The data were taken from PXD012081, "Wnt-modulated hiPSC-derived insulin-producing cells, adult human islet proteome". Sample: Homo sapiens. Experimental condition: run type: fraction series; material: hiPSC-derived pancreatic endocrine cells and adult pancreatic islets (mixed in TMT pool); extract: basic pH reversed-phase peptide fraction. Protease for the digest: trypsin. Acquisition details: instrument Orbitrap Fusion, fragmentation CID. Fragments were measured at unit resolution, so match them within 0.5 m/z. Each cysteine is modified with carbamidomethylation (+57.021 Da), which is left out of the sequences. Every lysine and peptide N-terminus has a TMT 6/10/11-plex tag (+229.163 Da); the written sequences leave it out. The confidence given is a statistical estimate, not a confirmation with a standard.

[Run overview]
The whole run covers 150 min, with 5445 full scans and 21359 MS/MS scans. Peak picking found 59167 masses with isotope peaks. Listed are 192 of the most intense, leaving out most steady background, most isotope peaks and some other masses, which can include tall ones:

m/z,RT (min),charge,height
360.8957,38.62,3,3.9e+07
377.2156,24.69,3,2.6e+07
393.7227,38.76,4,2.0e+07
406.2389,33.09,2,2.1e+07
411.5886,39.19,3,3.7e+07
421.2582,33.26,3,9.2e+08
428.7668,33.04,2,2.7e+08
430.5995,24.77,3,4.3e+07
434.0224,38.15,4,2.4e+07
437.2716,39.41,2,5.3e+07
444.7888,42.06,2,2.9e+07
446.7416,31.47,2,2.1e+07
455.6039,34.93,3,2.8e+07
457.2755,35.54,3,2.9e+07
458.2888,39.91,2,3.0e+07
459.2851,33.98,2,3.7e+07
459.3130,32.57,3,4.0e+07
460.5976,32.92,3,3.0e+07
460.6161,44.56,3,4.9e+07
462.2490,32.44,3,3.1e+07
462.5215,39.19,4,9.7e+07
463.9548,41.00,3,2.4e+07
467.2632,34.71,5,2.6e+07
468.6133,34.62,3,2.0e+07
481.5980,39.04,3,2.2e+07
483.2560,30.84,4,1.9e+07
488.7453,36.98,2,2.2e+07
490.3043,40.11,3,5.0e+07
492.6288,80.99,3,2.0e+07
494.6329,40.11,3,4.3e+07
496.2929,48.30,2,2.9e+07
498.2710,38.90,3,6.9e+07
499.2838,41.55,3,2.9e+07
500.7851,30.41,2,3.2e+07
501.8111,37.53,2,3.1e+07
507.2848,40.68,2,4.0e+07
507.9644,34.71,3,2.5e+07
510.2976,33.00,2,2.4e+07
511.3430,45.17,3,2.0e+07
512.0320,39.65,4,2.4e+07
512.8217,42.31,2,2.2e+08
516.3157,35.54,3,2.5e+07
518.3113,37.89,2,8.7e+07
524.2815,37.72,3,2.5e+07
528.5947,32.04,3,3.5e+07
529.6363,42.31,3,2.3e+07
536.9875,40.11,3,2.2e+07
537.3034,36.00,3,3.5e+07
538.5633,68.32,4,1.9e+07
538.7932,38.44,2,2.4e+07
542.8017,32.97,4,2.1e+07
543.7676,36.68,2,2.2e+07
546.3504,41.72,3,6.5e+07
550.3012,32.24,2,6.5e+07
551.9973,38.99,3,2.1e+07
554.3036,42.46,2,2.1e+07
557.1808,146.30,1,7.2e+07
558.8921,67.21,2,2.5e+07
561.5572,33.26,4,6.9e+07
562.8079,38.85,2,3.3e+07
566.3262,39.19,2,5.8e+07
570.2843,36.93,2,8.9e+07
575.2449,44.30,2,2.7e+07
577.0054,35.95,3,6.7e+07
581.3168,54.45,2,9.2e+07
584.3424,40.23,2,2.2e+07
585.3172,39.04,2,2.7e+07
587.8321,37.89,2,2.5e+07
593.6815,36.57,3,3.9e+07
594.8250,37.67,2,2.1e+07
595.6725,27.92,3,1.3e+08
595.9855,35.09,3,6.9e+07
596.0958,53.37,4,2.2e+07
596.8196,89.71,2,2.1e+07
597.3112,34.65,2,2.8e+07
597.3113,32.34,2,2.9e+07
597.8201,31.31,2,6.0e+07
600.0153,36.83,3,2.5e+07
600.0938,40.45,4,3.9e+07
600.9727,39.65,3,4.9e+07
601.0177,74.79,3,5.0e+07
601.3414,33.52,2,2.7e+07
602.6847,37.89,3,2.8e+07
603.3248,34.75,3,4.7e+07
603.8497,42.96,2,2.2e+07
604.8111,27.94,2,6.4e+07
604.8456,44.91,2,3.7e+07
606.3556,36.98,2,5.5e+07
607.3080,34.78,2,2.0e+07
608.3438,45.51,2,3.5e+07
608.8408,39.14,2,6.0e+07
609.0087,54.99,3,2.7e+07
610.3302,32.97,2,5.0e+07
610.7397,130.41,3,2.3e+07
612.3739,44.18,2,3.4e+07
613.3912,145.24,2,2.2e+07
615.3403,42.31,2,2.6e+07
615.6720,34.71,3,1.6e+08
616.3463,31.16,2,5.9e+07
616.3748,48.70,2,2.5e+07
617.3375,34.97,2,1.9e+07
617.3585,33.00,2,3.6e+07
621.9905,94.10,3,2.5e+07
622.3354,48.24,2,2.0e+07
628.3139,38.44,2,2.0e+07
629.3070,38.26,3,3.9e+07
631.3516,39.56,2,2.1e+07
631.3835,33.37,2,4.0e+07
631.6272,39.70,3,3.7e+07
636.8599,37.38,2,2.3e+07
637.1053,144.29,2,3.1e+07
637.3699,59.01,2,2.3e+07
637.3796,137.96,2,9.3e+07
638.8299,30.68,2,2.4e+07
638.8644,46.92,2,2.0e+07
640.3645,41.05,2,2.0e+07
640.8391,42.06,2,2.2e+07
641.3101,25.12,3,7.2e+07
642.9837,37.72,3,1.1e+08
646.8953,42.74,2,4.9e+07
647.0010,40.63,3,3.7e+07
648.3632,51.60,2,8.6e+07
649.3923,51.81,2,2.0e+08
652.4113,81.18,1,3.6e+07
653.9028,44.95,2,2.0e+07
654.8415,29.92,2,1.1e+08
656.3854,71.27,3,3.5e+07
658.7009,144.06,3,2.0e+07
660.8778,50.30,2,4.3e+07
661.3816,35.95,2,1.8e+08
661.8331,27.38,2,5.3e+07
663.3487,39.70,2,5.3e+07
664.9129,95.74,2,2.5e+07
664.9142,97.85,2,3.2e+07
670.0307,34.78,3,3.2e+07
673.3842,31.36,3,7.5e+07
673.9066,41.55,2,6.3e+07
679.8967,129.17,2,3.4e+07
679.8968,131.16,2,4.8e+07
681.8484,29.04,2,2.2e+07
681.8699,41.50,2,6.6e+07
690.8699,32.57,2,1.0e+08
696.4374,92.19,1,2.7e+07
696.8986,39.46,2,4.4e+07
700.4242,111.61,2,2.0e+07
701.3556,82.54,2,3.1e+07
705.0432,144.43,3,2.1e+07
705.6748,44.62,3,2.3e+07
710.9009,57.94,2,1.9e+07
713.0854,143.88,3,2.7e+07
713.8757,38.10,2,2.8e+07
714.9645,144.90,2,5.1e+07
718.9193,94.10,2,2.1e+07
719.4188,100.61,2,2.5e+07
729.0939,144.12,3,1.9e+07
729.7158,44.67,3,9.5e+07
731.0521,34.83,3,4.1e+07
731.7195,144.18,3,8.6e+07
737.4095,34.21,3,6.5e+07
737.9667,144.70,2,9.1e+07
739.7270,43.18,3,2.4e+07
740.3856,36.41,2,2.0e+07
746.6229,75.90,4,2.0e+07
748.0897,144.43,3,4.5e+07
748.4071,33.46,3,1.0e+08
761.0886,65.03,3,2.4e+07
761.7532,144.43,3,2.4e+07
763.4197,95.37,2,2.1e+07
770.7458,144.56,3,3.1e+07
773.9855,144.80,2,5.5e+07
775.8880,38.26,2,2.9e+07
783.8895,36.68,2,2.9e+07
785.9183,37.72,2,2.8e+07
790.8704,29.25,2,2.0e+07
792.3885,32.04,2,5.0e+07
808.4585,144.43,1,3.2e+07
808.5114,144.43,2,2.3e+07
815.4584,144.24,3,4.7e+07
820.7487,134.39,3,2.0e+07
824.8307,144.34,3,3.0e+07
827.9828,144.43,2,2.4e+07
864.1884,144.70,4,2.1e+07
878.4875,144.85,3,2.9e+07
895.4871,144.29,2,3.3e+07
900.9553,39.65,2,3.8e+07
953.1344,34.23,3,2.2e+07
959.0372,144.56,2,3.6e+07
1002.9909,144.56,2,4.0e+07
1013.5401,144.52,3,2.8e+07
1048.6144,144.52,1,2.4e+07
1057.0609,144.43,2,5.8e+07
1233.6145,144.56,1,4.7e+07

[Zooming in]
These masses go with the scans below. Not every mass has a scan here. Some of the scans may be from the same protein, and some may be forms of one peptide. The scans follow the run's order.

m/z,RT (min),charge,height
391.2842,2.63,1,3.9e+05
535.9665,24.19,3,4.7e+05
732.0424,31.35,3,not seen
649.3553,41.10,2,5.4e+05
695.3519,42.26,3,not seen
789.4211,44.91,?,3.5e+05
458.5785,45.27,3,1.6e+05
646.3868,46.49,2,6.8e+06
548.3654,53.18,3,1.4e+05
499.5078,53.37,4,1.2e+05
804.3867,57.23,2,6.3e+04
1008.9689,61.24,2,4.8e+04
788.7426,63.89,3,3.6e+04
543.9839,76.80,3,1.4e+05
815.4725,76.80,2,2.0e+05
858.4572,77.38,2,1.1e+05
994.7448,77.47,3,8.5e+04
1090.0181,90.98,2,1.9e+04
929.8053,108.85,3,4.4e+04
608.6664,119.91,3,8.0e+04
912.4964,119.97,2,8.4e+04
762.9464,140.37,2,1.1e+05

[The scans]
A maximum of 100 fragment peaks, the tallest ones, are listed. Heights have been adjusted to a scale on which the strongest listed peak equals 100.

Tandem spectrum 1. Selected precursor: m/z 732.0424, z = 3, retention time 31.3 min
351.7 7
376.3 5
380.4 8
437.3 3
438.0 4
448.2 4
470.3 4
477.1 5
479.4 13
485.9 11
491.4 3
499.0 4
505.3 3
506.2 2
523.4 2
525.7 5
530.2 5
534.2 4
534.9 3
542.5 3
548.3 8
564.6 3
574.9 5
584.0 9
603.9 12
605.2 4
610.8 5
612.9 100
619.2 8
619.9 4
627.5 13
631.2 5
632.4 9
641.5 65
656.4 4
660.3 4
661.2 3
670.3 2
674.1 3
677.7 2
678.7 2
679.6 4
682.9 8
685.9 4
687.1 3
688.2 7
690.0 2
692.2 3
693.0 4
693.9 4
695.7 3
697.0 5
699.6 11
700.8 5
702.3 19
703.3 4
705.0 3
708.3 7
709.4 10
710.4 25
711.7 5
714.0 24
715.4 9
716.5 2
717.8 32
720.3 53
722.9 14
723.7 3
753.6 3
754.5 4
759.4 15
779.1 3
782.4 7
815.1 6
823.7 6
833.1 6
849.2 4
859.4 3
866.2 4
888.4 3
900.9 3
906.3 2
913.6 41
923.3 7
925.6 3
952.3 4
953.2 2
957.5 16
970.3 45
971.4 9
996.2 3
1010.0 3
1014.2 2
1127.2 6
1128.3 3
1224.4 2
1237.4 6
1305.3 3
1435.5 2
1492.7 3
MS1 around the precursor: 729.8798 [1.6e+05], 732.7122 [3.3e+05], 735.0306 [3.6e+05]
Likeliest peptide: NGETGPQGPP[+15.9949]GPTGPGGDK
Assignment confidence: 90%
Source protein: Collagen alpha-1(III) chain (COL3A1, P02461)
Assignments: 376.3 = y1, 491.4 = y2, 548.3 = y3, 605.2 = y4, 702.3 = y5, 759.4 = y6, 957.5 = y8, 479.4 = y8++, 612.9 = y11++, 641.5 = y12++, 782.4 = y15++, 833.1 = y16++, 530.2 = b3, 913.6 = b7, 970.3 = b8, 485.9 = b8++, 534.2 = b9++, 619.2 = b11++, 1492.7 = b14, 603.9 = y11-H2O++, 632.4 = y12-H2O++, 670.3 = b5-H2O, 709.4 = b13-H2O++, 703.3 = y5 13C, 971.4 = b8 13C

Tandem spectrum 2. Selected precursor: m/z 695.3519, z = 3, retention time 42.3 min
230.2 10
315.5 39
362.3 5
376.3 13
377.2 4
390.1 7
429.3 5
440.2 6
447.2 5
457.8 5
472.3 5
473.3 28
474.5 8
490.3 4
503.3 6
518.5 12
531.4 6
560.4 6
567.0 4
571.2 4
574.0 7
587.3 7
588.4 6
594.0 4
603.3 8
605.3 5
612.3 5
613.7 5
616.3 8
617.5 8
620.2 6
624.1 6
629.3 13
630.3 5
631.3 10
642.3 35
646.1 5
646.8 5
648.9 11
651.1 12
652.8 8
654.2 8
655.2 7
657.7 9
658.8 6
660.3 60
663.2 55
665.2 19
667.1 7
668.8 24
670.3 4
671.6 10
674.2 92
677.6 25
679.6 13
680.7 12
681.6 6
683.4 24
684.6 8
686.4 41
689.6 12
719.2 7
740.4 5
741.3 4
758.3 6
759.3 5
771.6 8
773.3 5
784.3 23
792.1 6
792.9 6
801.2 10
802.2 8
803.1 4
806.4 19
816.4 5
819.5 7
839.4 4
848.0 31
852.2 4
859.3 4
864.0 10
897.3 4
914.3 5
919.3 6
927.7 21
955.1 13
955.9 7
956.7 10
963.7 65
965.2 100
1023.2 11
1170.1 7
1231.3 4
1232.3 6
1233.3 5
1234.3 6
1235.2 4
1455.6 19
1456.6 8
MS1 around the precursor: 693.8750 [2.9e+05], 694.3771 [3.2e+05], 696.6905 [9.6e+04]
Likeliest peptide: CGASNCSGFLGDRPK
Assignment confidence: 99%
Source protein: Histone-lysine N-methyltransferase NSD2 (NSD2, O96028)
Assignments: 376.3 = y1, 473.3 = y2, 629.3 = y3, 315.5 = y3++, 457.8 = y6++, 531.4 = y7++, 603.3 = y9++, 683.4 = y10++, 740.4 = y11++, 784.3 = y12++, 819.5 = y13++, 848.0 = y14++, 390.1 = b1, 447.2 = b2, 605.3 = b4, 642.3 = b10++, 1455.6 = b12, 806.4 = b13++, 429.3 = b2-H2O, 587.3 = b4-H2O, 362.3 = a1, 490.3 = a3, 689.6 = prec-H2O+++, 377.2 = y1 13C, 474.5 = y2 13C, 630.3 = y3 13C, 1456.6 = b12 13C

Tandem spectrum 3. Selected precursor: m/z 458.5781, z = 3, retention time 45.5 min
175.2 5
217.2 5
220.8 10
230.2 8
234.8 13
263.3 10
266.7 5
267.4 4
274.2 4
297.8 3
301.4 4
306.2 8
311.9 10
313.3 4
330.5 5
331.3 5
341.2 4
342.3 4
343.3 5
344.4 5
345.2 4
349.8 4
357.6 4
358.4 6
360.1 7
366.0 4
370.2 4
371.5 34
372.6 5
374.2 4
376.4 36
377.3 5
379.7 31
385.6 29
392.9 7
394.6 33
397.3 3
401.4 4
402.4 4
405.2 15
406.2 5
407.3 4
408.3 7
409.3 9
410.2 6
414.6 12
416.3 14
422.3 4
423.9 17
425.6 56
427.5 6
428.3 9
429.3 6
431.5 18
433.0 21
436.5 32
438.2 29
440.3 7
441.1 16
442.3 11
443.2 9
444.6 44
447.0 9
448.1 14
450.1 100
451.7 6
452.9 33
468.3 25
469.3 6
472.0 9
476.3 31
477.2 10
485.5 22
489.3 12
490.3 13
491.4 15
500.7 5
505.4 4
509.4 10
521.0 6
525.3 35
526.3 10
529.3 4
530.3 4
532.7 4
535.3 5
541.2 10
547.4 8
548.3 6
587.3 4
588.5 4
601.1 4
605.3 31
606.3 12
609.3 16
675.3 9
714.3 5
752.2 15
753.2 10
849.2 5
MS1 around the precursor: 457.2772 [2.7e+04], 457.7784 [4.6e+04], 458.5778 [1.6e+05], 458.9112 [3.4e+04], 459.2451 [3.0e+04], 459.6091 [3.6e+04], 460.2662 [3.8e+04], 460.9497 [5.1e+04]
Likeliest peptide: THGPFEAVMR
Assignment confidence: 99%
Source protein: E3 ubiquitin-protein ligase RNF213 (RNF213, Q63HN8)
Assignments: 175.2 = y1, 306.2 = y2, 405.2 = y3, 476.3 = y4, 605.3 = y5, 752.2 = y6, 425.6 = y7++, 468.3 = b2, 234.8 = b2++, 525.3 = b3, 263.3 = b3++, 311.9 = b4++, 450.1 = b6++, 485.5 = b7++, 440.3 = a2, 376.4 = b5-H2O++ or y6++, 452.9 = prec-H2O+++, 406.2 = y3 13C, 469.3 = b2 13C, 477.2 = y4 13C, 526.3 = b3 13C, 606.3 = y5 13C

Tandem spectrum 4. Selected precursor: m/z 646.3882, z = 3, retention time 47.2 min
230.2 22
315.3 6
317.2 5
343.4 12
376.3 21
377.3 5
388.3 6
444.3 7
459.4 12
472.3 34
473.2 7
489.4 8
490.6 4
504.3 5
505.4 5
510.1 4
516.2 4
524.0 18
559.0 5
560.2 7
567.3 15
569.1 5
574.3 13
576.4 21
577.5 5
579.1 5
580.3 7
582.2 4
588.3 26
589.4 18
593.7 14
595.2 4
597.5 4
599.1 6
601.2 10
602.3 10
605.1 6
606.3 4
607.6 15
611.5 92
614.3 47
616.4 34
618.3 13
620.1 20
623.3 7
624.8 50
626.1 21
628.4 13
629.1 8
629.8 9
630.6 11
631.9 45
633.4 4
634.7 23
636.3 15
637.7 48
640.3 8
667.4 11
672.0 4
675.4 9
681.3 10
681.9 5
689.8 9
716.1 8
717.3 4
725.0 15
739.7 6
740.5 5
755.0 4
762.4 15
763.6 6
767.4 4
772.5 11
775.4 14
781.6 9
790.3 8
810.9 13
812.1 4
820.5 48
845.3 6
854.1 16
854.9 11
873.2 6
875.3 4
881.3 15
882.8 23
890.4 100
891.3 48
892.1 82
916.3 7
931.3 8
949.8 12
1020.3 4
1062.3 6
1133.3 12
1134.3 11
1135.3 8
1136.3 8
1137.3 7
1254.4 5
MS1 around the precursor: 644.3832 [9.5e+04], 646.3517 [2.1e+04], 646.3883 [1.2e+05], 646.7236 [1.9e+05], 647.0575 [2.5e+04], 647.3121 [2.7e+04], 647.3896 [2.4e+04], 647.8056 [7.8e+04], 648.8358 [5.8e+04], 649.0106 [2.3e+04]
Likeliest peptide: SAATKEESVSLK
Assignment confidence: 99%
Source protein: Cyclin-dependent kinase 13 (CDK13, Q14004)
Assignments: 376.3 = y1, 489.4 = y2, 576.4 = y3, 675.4 = y4, 762.4 = y5, 689.8 = y8++, 775.4 = y10++, 810.9 = y11++, 317.2 = b1, 388.3 = b2, 560.2 = b4, 524.0 = b6++, 588.3 = b7++, 631.9 = b8++, 725.0 = b10++, 781.6 = b11++, 472.3 = y2-NH3, 772.5 = b11-H2O++, 459.4 = b3 or b5++, 377.3 = y1 13C, 473.2 = y2-NH3 13C, 577.5 = y3 13C, 763.6 = y5 13C

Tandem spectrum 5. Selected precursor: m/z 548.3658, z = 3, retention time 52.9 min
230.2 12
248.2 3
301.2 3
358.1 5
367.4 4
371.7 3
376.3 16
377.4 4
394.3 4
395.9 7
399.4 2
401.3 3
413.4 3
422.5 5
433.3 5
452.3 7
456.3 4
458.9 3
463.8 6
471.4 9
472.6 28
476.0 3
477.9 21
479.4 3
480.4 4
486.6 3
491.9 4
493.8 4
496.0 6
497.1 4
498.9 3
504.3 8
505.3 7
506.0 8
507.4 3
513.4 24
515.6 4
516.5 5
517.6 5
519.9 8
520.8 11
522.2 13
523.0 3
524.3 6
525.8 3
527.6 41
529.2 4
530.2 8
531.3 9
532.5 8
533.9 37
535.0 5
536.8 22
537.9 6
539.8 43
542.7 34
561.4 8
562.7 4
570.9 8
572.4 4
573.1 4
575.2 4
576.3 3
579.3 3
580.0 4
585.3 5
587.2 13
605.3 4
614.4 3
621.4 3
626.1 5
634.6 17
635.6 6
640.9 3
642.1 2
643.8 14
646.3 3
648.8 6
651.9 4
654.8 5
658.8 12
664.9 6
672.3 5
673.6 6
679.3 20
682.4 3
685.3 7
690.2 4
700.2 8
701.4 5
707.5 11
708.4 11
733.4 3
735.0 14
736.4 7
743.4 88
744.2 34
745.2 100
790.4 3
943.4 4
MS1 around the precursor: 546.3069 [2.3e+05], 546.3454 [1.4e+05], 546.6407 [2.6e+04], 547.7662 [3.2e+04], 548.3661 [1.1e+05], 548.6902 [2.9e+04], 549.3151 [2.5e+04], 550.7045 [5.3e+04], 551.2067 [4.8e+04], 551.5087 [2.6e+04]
Likeliest peptide: GAITQPLKK
Assignment confidence: 85%
Runners-up: QQTIPLKK - 10%
Source protein: Zinc finger protein 532 (ZNF532, Q9HCE3)
Assignments, assuming the first: 376.3 = y1, 472.6 = y4++, 536.8 = y5++, 587.2 = y6++, 643.8 = y7++, 679.3 = y8++, 471.4 = b3, 572.4 = b4, 634.6 = b8++ or y7-H2O++, 542.7 = prec-H2O+++, 377.4 = y1 13C

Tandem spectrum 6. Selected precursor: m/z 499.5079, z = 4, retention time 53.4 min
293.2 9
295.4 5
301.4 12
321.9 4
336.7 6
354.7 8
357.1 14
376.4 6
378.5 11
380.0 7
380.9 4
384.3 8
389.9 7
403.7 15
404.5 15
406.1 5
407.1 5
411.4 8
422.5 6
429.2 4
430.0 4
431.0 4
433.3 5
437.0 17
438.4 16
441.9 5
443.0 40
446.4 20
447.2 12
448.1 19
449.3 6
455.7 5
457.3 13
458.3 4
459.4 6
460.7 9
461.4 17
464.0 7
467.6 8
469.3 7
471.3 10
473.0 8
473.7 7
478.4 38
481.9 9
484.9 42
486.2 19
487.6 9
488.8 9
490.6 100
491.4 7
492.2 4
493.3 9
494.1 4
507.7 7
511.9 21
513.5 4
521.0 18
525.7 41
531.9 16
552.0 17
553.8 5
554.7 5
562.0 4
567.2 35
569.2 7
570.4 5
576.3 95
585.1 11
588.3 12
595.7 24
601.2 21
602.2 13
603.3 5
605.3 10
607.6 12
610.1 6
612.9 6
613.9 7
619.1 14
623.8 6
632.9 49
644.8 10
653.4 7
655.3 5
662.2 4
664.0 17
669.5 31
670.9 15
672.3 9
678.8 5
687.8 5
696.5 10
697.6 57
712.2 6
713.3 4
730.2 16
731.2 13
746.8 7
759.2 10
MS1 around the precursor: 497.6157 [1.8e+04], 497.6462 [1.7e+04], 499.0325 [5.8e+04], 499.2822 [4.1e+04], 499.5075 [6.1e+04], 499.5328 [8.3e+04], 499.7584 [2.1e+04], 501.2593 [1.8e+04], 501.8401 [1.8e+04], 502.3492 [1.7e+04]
Likeliest peptide: INPDHSFPVSSHCLR
Assignment confidence: 99%
Source protein: MAU2 chromatid cohesion factor homolog (MAU2, Q9Y6X3)
Assignments: 448.1 = y3, 672.3 = y5, 759.2 = y6, 478.4 = y8++, 664.0 = y11++, 443.0 = y11+++, 457.3 = b2, 669.5 = b4, 521.0 = b7++, 619.1 = b9++, 567.2 = y4-H2O, 552.0 = y9++ or y14+++, 458.3 = b2 13C

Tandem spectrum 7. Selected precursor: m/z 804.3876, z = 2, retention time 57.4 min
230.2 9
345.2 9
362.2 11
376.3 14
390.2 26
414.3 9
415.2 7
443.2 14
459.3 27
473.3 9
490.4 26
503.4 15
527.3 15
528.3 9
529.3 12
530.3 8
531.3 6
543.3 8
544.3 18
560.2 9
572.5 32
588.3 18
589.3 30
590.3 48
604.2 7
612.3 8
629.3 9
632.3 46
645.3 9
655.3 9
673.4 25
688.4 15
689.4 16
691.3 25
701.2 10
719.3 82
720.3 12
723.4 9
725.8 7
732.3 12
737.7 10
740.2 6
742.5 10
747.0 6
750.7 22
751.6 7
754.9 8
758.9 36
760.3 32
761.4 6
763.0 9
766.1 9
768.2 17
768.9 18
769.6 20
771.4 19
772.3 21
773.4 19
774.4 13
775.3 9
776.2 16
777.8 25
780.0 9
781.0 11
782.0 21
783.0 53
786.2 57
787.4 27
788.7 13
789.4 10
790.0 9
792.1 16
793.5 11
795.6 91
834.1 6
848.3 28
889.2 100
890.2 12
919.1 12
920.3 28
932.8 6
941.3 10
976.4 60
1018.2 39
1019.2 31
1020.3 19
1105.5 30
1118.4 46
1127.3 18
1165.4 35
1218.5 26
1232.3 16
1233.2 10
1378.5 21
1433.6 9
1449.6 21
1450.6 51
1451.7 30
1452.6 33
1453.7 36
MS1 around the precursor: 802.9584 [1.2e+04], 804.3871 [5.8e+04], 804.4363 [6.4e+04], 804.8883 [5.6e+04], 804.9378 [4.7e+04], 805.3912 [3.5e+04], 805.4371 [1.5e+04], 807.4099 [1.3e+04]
Likeliest peptide: TQEWDEFPNGR
Assignment confidence: 99%
Source protein: Methylenetetrahydrofolate reductase (NADPH) (MTHFR, P42898)
Assignments: 443.2 = y4, 590.3 = y5, 719.3 = y6, 834.1 = y7, 459.3 = b2, 588.3 = b3, 889.2 = b5, 1018.2 = b6, 1165.4 = b7, 1433.6 = b10, 560.2 = a3, 795.6 = prec-H2O++, 720.3 = y6 13C, 890.2 = b5 13C, 1019.2 = b6 13C

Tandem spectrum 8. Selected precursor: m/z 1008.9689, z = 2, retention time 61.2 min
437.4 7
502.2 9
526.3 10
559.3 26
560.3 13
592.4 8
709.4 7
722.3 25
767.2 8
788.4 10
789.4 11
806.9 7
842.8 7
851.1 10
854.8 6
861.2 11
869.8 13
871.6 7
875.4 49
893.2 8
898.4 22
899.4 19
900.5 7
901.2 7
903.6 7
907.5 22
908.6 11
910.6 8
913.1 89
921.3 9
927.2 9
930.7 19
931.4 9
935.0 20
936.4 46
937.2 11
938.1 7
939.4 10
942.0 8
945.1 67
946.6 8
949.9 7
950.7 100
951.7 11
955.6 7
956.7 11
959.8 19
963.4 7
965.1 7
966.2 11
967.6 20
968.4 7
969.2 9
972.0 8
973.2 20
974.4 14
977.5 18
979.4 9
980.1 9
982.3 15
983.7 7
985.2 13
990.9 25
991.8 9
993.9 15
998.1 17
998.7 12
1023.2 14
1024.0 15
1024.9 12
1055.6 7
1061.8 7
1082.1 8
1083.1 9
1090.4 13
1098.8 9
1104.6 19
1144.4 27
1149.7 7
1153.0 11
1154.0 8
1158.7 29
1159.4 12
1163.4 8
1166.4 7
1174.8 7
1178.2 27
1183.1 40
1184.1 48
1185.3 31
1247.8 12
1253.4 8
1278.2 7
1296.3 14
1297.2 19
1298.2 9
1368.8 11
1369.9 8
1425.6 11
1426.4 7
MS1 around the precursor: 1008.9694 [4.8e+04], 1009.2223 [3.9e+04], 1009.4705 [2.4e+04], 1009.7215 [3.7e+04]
Likeliest peptide: unassigned

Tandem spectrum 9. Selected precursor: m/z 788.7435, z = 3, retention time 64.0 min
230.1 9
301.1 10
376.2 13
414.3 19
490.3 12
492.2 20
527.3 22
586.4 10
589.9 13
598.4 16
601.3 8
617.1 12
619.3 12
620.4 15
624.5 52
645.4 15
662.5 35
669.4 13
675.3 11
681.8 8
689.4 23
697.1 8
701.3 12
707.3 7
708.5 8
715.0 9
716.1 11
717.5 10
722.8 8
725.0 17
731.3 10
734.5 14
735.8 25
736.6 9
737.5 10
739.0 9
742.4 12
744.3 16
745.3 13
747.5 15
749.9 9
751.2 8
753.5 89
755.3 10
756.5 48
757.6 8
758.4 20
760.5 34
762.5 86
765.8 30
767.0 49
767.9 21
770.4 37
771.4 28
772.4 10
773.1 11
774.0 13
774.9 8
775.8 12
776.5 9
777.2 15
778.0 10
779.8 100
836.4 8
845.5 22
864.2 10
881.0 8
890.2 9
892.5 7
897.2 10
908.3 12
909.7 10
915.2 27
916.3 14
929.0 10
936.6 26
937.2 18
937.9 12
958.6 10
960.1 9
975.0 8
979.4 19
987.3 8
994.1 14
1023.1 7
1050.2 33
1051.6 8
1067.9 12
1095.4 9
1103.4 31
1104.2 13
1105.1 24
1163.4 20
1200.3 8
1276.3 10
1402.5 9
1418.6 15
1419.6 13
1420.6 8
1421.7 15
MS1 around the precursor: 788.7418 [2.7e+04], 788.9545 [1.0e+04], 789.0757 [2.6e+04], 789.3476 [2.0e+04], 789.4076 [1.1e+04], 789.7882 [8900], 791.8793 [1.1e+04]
Likeliest peptide: FDLSGSRGEAQAAGPSGVSVSR
Assignment confidence: 99%
Source protein: Kelch repeat and BTB domain-containing protein 11 (KBTBD11, O94819)
Assignments: 845.5 = y9, 937.2 = y20++, 492.2 = b2, 836.4 = b6, 589.9 = b9++, 689.4 = b11++, 725.0 = b12++, 760.5 = b13++, 909.7 = b17++, 770.4 = y8-H2O

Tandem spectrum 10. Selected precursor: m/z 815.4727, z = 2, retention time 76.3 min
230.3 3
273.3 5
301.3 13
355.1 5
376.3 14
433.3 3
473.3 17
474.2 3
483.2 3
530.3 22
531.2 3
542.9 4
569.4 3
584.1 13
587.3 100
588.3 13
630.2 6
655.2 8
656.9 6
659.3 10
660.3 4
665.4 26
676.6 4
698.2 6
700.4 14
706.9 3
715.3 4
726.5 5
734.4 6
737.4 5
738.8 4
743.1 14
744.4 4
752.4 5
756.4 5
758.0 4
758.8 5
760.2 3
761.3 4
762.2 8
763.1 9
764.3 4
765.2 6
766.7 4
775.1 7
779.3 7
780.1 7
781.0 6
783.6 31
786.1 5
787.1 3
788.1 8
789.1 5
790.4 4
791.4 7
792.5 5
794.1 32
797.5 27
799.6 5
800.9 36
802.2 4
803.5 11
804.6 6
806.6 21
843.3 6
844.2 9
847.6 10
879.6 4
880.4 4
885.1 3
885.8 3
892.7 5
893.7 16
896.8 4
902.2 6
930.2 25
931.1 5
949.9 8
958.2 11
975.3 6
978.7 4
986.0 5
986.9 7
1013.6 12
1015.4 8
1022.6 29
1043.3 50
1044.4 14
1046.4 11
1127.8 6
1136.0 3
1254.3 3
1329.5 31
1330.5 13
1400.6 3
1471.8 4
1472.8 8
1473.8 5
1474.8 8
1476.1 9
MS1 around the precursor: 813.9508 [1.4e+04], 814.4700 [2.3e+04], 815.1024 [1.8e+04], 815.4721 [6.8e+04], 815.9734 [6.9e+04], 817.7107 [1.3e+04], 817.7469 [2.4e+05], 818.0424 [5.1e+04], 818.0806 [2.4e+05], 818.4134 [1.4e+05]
Likeliest peptide: APGEAQFIPNK
Assignment confidence: 99%
Source protein: Transformation/transcription domain-associated protein (TRRAP, Q9Y4A5)
Assignments: 376.3 = y1, 587.3 = y3, 700.4 = y4, 847.6 = y5, 975.3 = y6, 1046.4 = y7, 1329.5 = y10, 665.4 = y10++, 301.3 = b1, 584.1 = b4, 655.2 = b5, 783.6 = b6, 930.2 = b7, 1043.3 = b8, 473.3 = y2-NH3, 765.2 = b6-H2O, 806.6 = prec-H2O++, 474.2 = y2-NH3 13C, 588.3 = y3 13C, 931.1 = b7 13C, 1044.4 = b8 13C, 1330.5 = y10 13C

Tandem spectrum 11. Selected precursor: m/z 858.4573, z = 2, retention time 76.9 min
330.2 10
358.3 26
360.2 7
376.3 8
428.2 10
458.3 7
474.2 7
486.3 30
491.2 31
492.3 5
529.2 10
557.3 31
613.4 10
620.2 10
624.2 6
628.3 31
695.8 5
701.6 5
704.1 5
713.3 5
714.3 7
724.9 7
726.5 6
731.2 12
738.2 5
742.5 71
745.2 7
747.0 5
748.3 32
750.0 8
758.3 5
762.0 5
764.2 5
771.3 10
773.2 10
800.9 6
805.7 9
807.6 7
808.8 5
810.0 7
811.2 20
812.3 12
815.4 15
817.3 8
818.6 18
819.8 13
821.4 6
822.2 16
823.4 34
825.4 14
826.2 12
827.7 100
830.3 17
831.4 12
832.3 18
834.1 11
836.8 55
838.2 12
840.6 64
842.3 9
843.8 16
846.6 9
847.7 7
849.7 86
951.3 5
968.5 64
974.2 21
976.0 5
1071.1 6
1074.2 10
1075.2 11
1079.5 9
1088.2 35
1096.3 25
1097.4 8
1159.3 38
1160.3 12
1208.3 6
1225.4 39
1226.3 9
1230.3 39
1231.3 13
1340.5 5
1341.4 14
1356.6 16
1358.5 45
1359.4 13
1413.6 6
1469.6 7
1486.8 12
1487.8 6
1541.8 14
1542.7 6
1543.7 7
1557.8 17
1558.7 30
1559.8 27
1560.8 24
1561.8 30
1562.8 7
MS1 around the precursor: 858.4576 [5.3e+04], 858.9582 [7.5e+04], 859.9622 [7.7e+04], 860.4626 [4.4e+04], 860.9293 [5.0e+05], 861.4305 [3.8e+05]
Likeliest peptide: QQAANLIQEMGQR
Assignment confidence: 99%
Source protein: Cyclin-T2 (CCNT2, O60583)
Assignments: 360.2 = y3, 491.2 = y4, 620.2 = y5, 748.3 = y6, 974.2 = y8, 1088.2 = y9, 1159.3 = y10, 1230.3 = y11, 1358.5 = y12, 358.3 = b1, 486.3 = b2, 557.3 = b3, 628.3 = b4, 742.5 = b5, 968.5 = b7, 1225.4 = b9, 1356.6 = b10, 1413.6 = b11, 1541.8 = b12, 474.2 = y4-NH3, 731.2 = y6-NH3, 1340.5 = y12-H2O, 1079.5 = b8-NH3, 330.2 = a1, 458.3 = a2, 529.2 = a3, 714.3 = a5, 849.7 = prec-H2O++, 492.3 = y4 13C, 1160.3 = y10 13C, 1226.3 = b9 13C, 1231.3 = y11 13C, 1359.4 = y12 13C, 1542.7 = b12 13C

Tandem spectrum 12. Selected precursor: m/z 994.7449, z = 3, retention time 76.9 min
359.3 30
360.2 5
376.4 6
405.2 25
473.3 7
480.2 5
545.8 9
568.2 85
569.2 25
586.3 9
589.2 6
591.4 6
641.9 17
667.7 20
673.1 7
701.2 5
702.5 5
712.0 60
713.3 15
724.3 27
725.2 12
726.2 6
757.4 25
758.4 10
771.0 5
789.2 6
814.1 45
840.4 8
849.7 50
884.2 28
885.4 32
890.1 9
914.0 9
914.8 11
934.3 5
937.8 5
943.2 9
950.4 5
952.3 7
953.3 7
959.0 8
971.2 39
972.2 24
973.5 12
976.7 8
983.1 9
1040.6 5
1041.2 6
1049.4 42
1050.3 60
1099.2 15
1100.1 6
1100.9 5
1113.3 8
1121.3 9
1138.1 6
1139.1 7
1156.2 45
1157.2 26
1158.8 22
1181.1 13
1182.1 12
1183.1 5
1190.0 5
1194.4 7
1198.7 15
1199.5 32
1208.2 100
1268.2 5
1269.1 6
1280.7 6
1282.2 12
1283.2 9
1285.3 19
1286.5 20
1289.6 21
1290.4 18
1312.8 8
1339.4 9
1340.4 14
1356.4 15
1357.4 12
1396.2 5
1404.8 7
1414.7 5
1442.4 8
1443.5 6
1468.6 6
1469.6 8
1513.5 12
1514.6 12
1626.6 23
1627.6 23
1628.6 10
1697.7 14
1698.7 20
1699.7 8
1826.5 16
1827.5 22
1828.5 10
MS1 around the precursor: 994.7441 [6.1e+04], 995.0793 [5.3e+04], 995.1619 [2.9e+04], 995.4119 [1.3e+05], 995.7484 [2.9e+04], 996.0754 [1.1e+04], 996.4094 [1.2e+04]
Likeliest peptide: EPGCGCCMTCALAEGQSCGVYTER
Assignment confidence: 99%
Source protein: Insulin-like growth factor-binding protein 5 (IGFBP5, P24593)
Assignments: 405.2 = y3, 568.2 = y4, 724.3 = y6, 884.2 = y7, 971.2 = y8, 1285.3 = y11, 1356.4 = y12, 1469.6 = y13, 771.0 = y14++, 1312.8 = y23++, 359.3 = b1, 673.1 = b4, 641.9 = b9++, 1442.4 = b10, 1513.5 = b11, 1626.6 = b12, 814.1 = b12++, 1697.7 = b13, 849.7 = b13++, 914.0 = b14++, 1158.8 = b19++, 1208.2 = b20++, 1289.6 = b21++, 1340.4 = b22++, 1404.8 = b23++, 953.3 = y8-H2O, 840.4 = b13-H2O++, 1280.7 = b21-H2O++, 1050.3 = b7 or b17++, 360.2 = b1 13C, 569.2 = y4 13C, 725.2 = y6 13C, 972.2 = y8 13C, 1357.4 = y12 13C, 1443.5 = b10 13C, 1514.6 = b11 13C, 1627.6 = b12 13C

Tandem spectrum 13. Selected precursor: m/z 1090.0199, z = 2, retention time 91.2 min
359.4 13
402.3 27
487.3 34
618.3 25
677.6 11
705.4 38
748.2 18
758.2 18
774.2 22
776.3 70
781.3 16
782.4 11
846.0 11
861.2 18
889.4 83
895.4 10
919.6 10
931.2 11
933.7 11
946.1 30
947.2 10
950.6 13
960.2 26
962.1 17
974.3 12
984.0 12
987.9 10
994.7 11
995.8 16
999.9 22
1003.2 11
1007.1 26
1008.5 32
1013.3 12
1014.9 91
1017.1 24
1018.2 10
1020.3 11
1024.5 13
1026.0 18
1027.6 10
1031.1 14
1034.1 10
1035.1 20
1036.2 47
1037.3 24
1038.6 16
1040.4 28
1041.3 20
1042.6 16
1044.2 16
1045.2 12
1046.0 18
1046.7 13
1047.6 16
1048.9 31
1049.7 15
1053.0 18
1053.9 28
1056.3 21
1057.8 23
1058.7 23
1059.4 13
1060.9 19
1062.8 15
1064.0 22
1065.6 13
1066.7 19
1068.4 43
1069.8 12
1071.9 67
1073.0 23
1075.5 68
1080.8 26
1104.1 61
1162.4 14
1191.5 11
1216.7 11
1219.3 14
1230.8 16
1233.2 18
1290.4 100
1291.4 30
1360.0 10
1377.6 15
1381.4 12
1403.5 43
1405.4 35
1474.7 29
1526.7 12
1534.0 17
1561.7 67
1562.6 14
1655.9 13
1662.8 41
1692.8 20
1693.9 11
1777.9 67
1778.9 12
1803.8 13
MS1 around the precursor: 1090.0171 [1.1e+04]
Likeliest peptide: EQMSALGESGWQEDINR
Assignment confidence: 99%
Source protein: Midasin (MDN1, Q9NU22)
Assignments: 402.3 = y3, 774.2 = y6, 1290.4 = y11, 1403.5 = y12, 1474.7 = y13, 1561.7 = y14, 1692.8 = y15, 359.4 = b1, 487.3 = b2, 618.3 = b3, 705.4 = b4, 776.3 = b5, 889.4 = b6, 1075.5 = b8, 1162.4 = b9, 1405.4 = b11, 1662.8 = b13, 1777.9 = b14, 1803.8 = y16-NH3, 758.2 = b5-H2O, 1080.8 = prec-H2O++, 1291.4 = y11 13C, 1562.6 = y14 13C, 1693.9 = y15 13C, 1778.9 = b14 13C

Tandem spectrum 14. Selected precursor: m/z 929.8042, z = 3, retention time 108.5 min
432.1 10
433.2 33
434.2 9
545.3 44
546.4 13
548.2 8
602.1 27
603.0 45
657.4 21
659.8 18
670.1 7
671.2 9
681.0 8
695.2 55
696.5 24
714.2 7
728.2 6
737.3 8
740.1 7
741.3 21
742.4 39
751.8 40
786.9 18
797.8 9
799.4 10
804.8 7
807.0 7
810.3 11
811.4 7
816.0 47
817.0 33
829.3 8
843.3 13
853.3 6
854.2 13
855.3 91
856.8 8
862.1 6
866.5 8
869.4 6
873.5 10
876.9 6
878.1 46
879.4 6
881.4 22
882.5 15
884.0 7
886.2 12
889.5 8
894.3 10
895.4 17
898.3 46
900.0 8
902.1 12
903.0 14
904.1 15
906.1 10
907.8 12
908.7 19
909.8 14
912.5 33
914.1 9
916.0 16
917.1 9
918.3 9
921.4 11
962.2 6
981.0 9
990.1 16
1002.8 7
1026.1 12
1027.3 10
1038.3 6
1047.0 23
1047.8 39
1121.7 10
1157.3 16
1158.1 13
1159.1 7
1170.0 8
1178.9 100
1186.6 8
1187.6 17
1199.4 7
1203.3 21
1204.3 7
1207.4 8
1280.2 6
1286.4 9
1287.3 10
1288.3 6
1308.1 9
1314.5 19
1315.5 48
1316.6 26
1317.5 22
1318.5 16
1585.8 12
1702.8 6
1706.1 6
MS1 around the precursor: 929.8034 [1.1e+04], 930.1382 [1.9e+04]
Likeliest peptide: SDIKGEDNAIEMSEDFDGK
Assignment confidence: 99%
Source protein: Midasin (MDN1, Q9NU22)
Assignments: 433.2 = y2, 548.2 = y3, 695.2 = y4, 810.3 = y5, 1026.1 = y7, 1157.3 = y8, 1286.4 = y9, 1178.9 = y17++, 432.1 = b2, 545.3 = b3, 1203.3 = b7, 602.1 = b7++, 751.8 = b10++, 816.0 = b11++, 881.4 = b12++, 1047.0 = b15++, 1186.6 = b7-NH3, 807.0 = b11-H2O++, 916.0 = b13-H2O++, 742.4 = b10-H2O++ or y16-H2O+++, 434.2 = y2 13C, 546.4 = b3 13C, 811.4 = y5 13C, 1027.3 = y7 13C, 1158.1 = y8 13C, 1204.3 = b7 13C

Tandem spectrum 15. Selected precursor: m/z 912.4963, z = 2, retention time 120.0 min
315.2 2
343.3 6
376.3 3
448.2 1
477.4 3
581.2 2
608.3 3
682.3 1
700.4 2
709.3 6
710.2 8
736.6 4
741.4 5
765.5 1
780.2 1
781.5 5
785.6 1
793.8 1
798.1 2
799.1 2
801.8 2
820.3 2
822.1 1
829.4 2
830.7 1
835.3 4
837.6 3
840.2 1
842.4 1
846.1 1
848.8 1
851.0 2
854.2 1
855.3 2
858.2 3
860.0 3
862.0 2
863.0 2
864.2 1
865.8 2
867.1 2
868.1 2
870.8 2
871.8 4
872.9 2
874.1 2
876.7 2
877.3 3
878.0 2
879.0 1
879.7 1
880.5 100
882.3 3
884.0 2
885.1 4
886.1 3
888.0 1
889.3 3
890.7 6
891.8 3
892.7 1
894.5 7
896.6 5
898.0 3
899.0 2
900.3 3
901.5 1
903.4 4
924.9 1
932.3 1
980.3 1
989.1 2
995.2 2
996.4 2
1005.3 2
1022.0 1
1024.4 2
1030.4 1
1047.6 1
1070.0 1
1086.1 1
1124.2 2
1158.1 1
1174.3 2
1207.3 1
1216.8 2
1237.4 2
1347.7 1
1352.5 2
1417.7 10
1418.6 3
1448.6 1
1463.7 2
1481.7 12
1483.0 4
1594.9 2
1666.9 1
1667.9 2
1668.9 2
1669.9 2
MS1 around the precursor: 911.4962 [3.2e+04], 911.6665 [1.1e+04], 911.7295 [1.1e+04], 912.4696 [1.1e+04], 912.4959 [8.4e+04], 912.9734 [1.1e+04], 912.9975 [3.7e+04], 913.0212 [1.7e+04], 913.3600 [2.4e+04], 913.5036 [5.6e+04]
Likeliest peptide: LPLM[+15.9949]ECVQMTK
Assignment confidence: 90%
Source protein: ATP-dependent 6-phosphofructokinase, liver type (PFKL, P17858)
Assignments: 376.3 = y1, 477.4 = y2, 608.3 = y3, 736.6 = y4, 1481.7 = y10, 741.4 = y10++, 343.3 = b1, 829.4 = b5, 903.4 = prec-H2O++

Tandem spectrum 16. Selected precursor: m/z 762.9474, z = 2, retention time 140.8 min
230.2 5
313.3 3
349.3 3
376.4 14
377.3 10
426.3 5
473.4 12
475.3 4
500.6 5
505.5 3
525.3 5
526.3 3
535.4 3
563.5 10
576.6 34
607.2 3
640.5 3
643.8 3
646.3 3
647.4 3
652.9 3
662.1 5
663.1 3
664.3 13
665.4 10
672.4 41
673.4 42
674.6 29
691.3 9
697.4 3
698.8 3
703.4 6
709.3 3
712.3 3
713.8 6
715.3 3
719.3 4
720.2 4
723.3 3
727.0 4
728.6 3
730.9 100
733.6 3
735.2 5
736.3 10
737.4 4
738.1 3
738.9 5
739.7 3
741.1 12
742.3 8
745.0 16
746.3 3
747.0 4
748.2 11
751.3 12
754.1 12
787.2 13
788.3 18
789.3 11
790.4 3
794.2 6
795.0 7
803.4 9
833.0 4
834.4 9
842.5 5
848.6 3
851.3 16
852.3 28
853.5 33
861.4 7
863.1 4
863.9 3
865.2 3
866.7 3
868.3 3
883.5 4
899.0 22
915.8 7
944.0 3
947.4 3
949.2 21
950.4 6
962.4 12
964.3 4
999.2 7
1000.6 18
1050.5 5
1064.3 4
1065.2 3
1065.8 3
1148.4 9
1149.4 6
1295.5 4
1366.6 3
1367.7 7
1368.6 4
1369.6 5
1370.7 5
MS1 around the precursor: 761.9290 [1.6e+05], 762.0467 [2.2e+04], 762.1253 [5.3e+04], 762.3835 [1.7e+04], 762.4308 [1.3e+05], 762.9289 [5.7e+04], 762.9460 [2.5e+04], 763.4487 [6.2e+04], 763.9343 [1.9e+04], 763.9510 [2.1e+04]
Likeliest peptide: FWTVADTVK
Assignment confidence: 98%
Source protein: Midasin (MDN1, Q9NU22)
Assignments: 376.4 = y1, 475.3 = y2, 576.6 = y3, 691.3 = y4, 861.4 = y6, 962.4 = y7, 563.5 = b2, 664.3 = b3, 834.4 = b5, 1050.5 = b7, 646.3 = b3-H2O, 349.3 = a1, 535.4 = a2, 754.1 = prec-H2O++

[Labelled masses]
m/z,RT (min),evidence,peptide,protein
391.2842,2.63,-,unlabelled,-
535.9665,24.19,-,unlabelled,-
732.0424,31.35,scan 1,NGETGPQGPP[+15.9949]GPTGPGGDK,COL3A1
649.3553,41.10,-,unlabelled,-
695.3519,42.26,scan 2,CGASNCSGFLGDRPK,NSD2
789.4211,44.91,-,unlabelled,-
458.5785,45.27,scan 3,THGPFEAVMR,RNF213
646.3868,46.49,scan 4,SAATKEESVSLK,CDK13
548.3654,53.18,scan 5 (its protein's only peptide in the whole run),GAITQPLKK,ZNF532 (rests on one peptide)
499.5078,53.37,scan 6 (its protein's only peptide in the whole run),INPDHSFPVSSHCLR,MAU2 (rests on one peptide)
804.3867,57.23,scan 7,TQEWDEFPNGR,MTHFR
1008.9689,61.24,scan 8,unlabelled,-
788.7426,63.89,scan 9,FDLSGSRGEAQAAGPSGVSVSR,KBTBD11
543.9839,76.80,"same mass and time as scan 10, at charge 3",APGEAQFIPNK,TRRAP
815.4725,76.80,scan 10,APGEAQFIPNK,TRRAP
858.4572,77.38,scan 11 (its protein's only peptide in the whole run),QQAANLIQEMGQR,CCNT2 (rests on one peptide)
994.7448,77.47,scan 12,EPGCGCCMTCALAEGQSCGVYTER,IGFBP5
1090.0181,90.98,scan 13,EQMSALGESGWQEDINR,MDN1
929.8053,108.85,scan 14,SDIKGEDNAIEMSEDFDGK,MDN1
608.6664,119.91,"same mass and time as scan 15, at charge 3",LPLM[+15.9949]ECVQMTK,PFKL
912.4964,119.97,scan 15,LPLM[+15.9949]ECVQMTK,PFKL
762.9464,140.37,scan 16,FWTVADTVK,MDN1

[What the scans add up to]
- Scans 13, 14 and 16: 3 peptides of Midasin (MDN1, Q9NU22). These scans cover residues 2727-2735, 2831-2847 and 4718-4736 of its 5596 residues.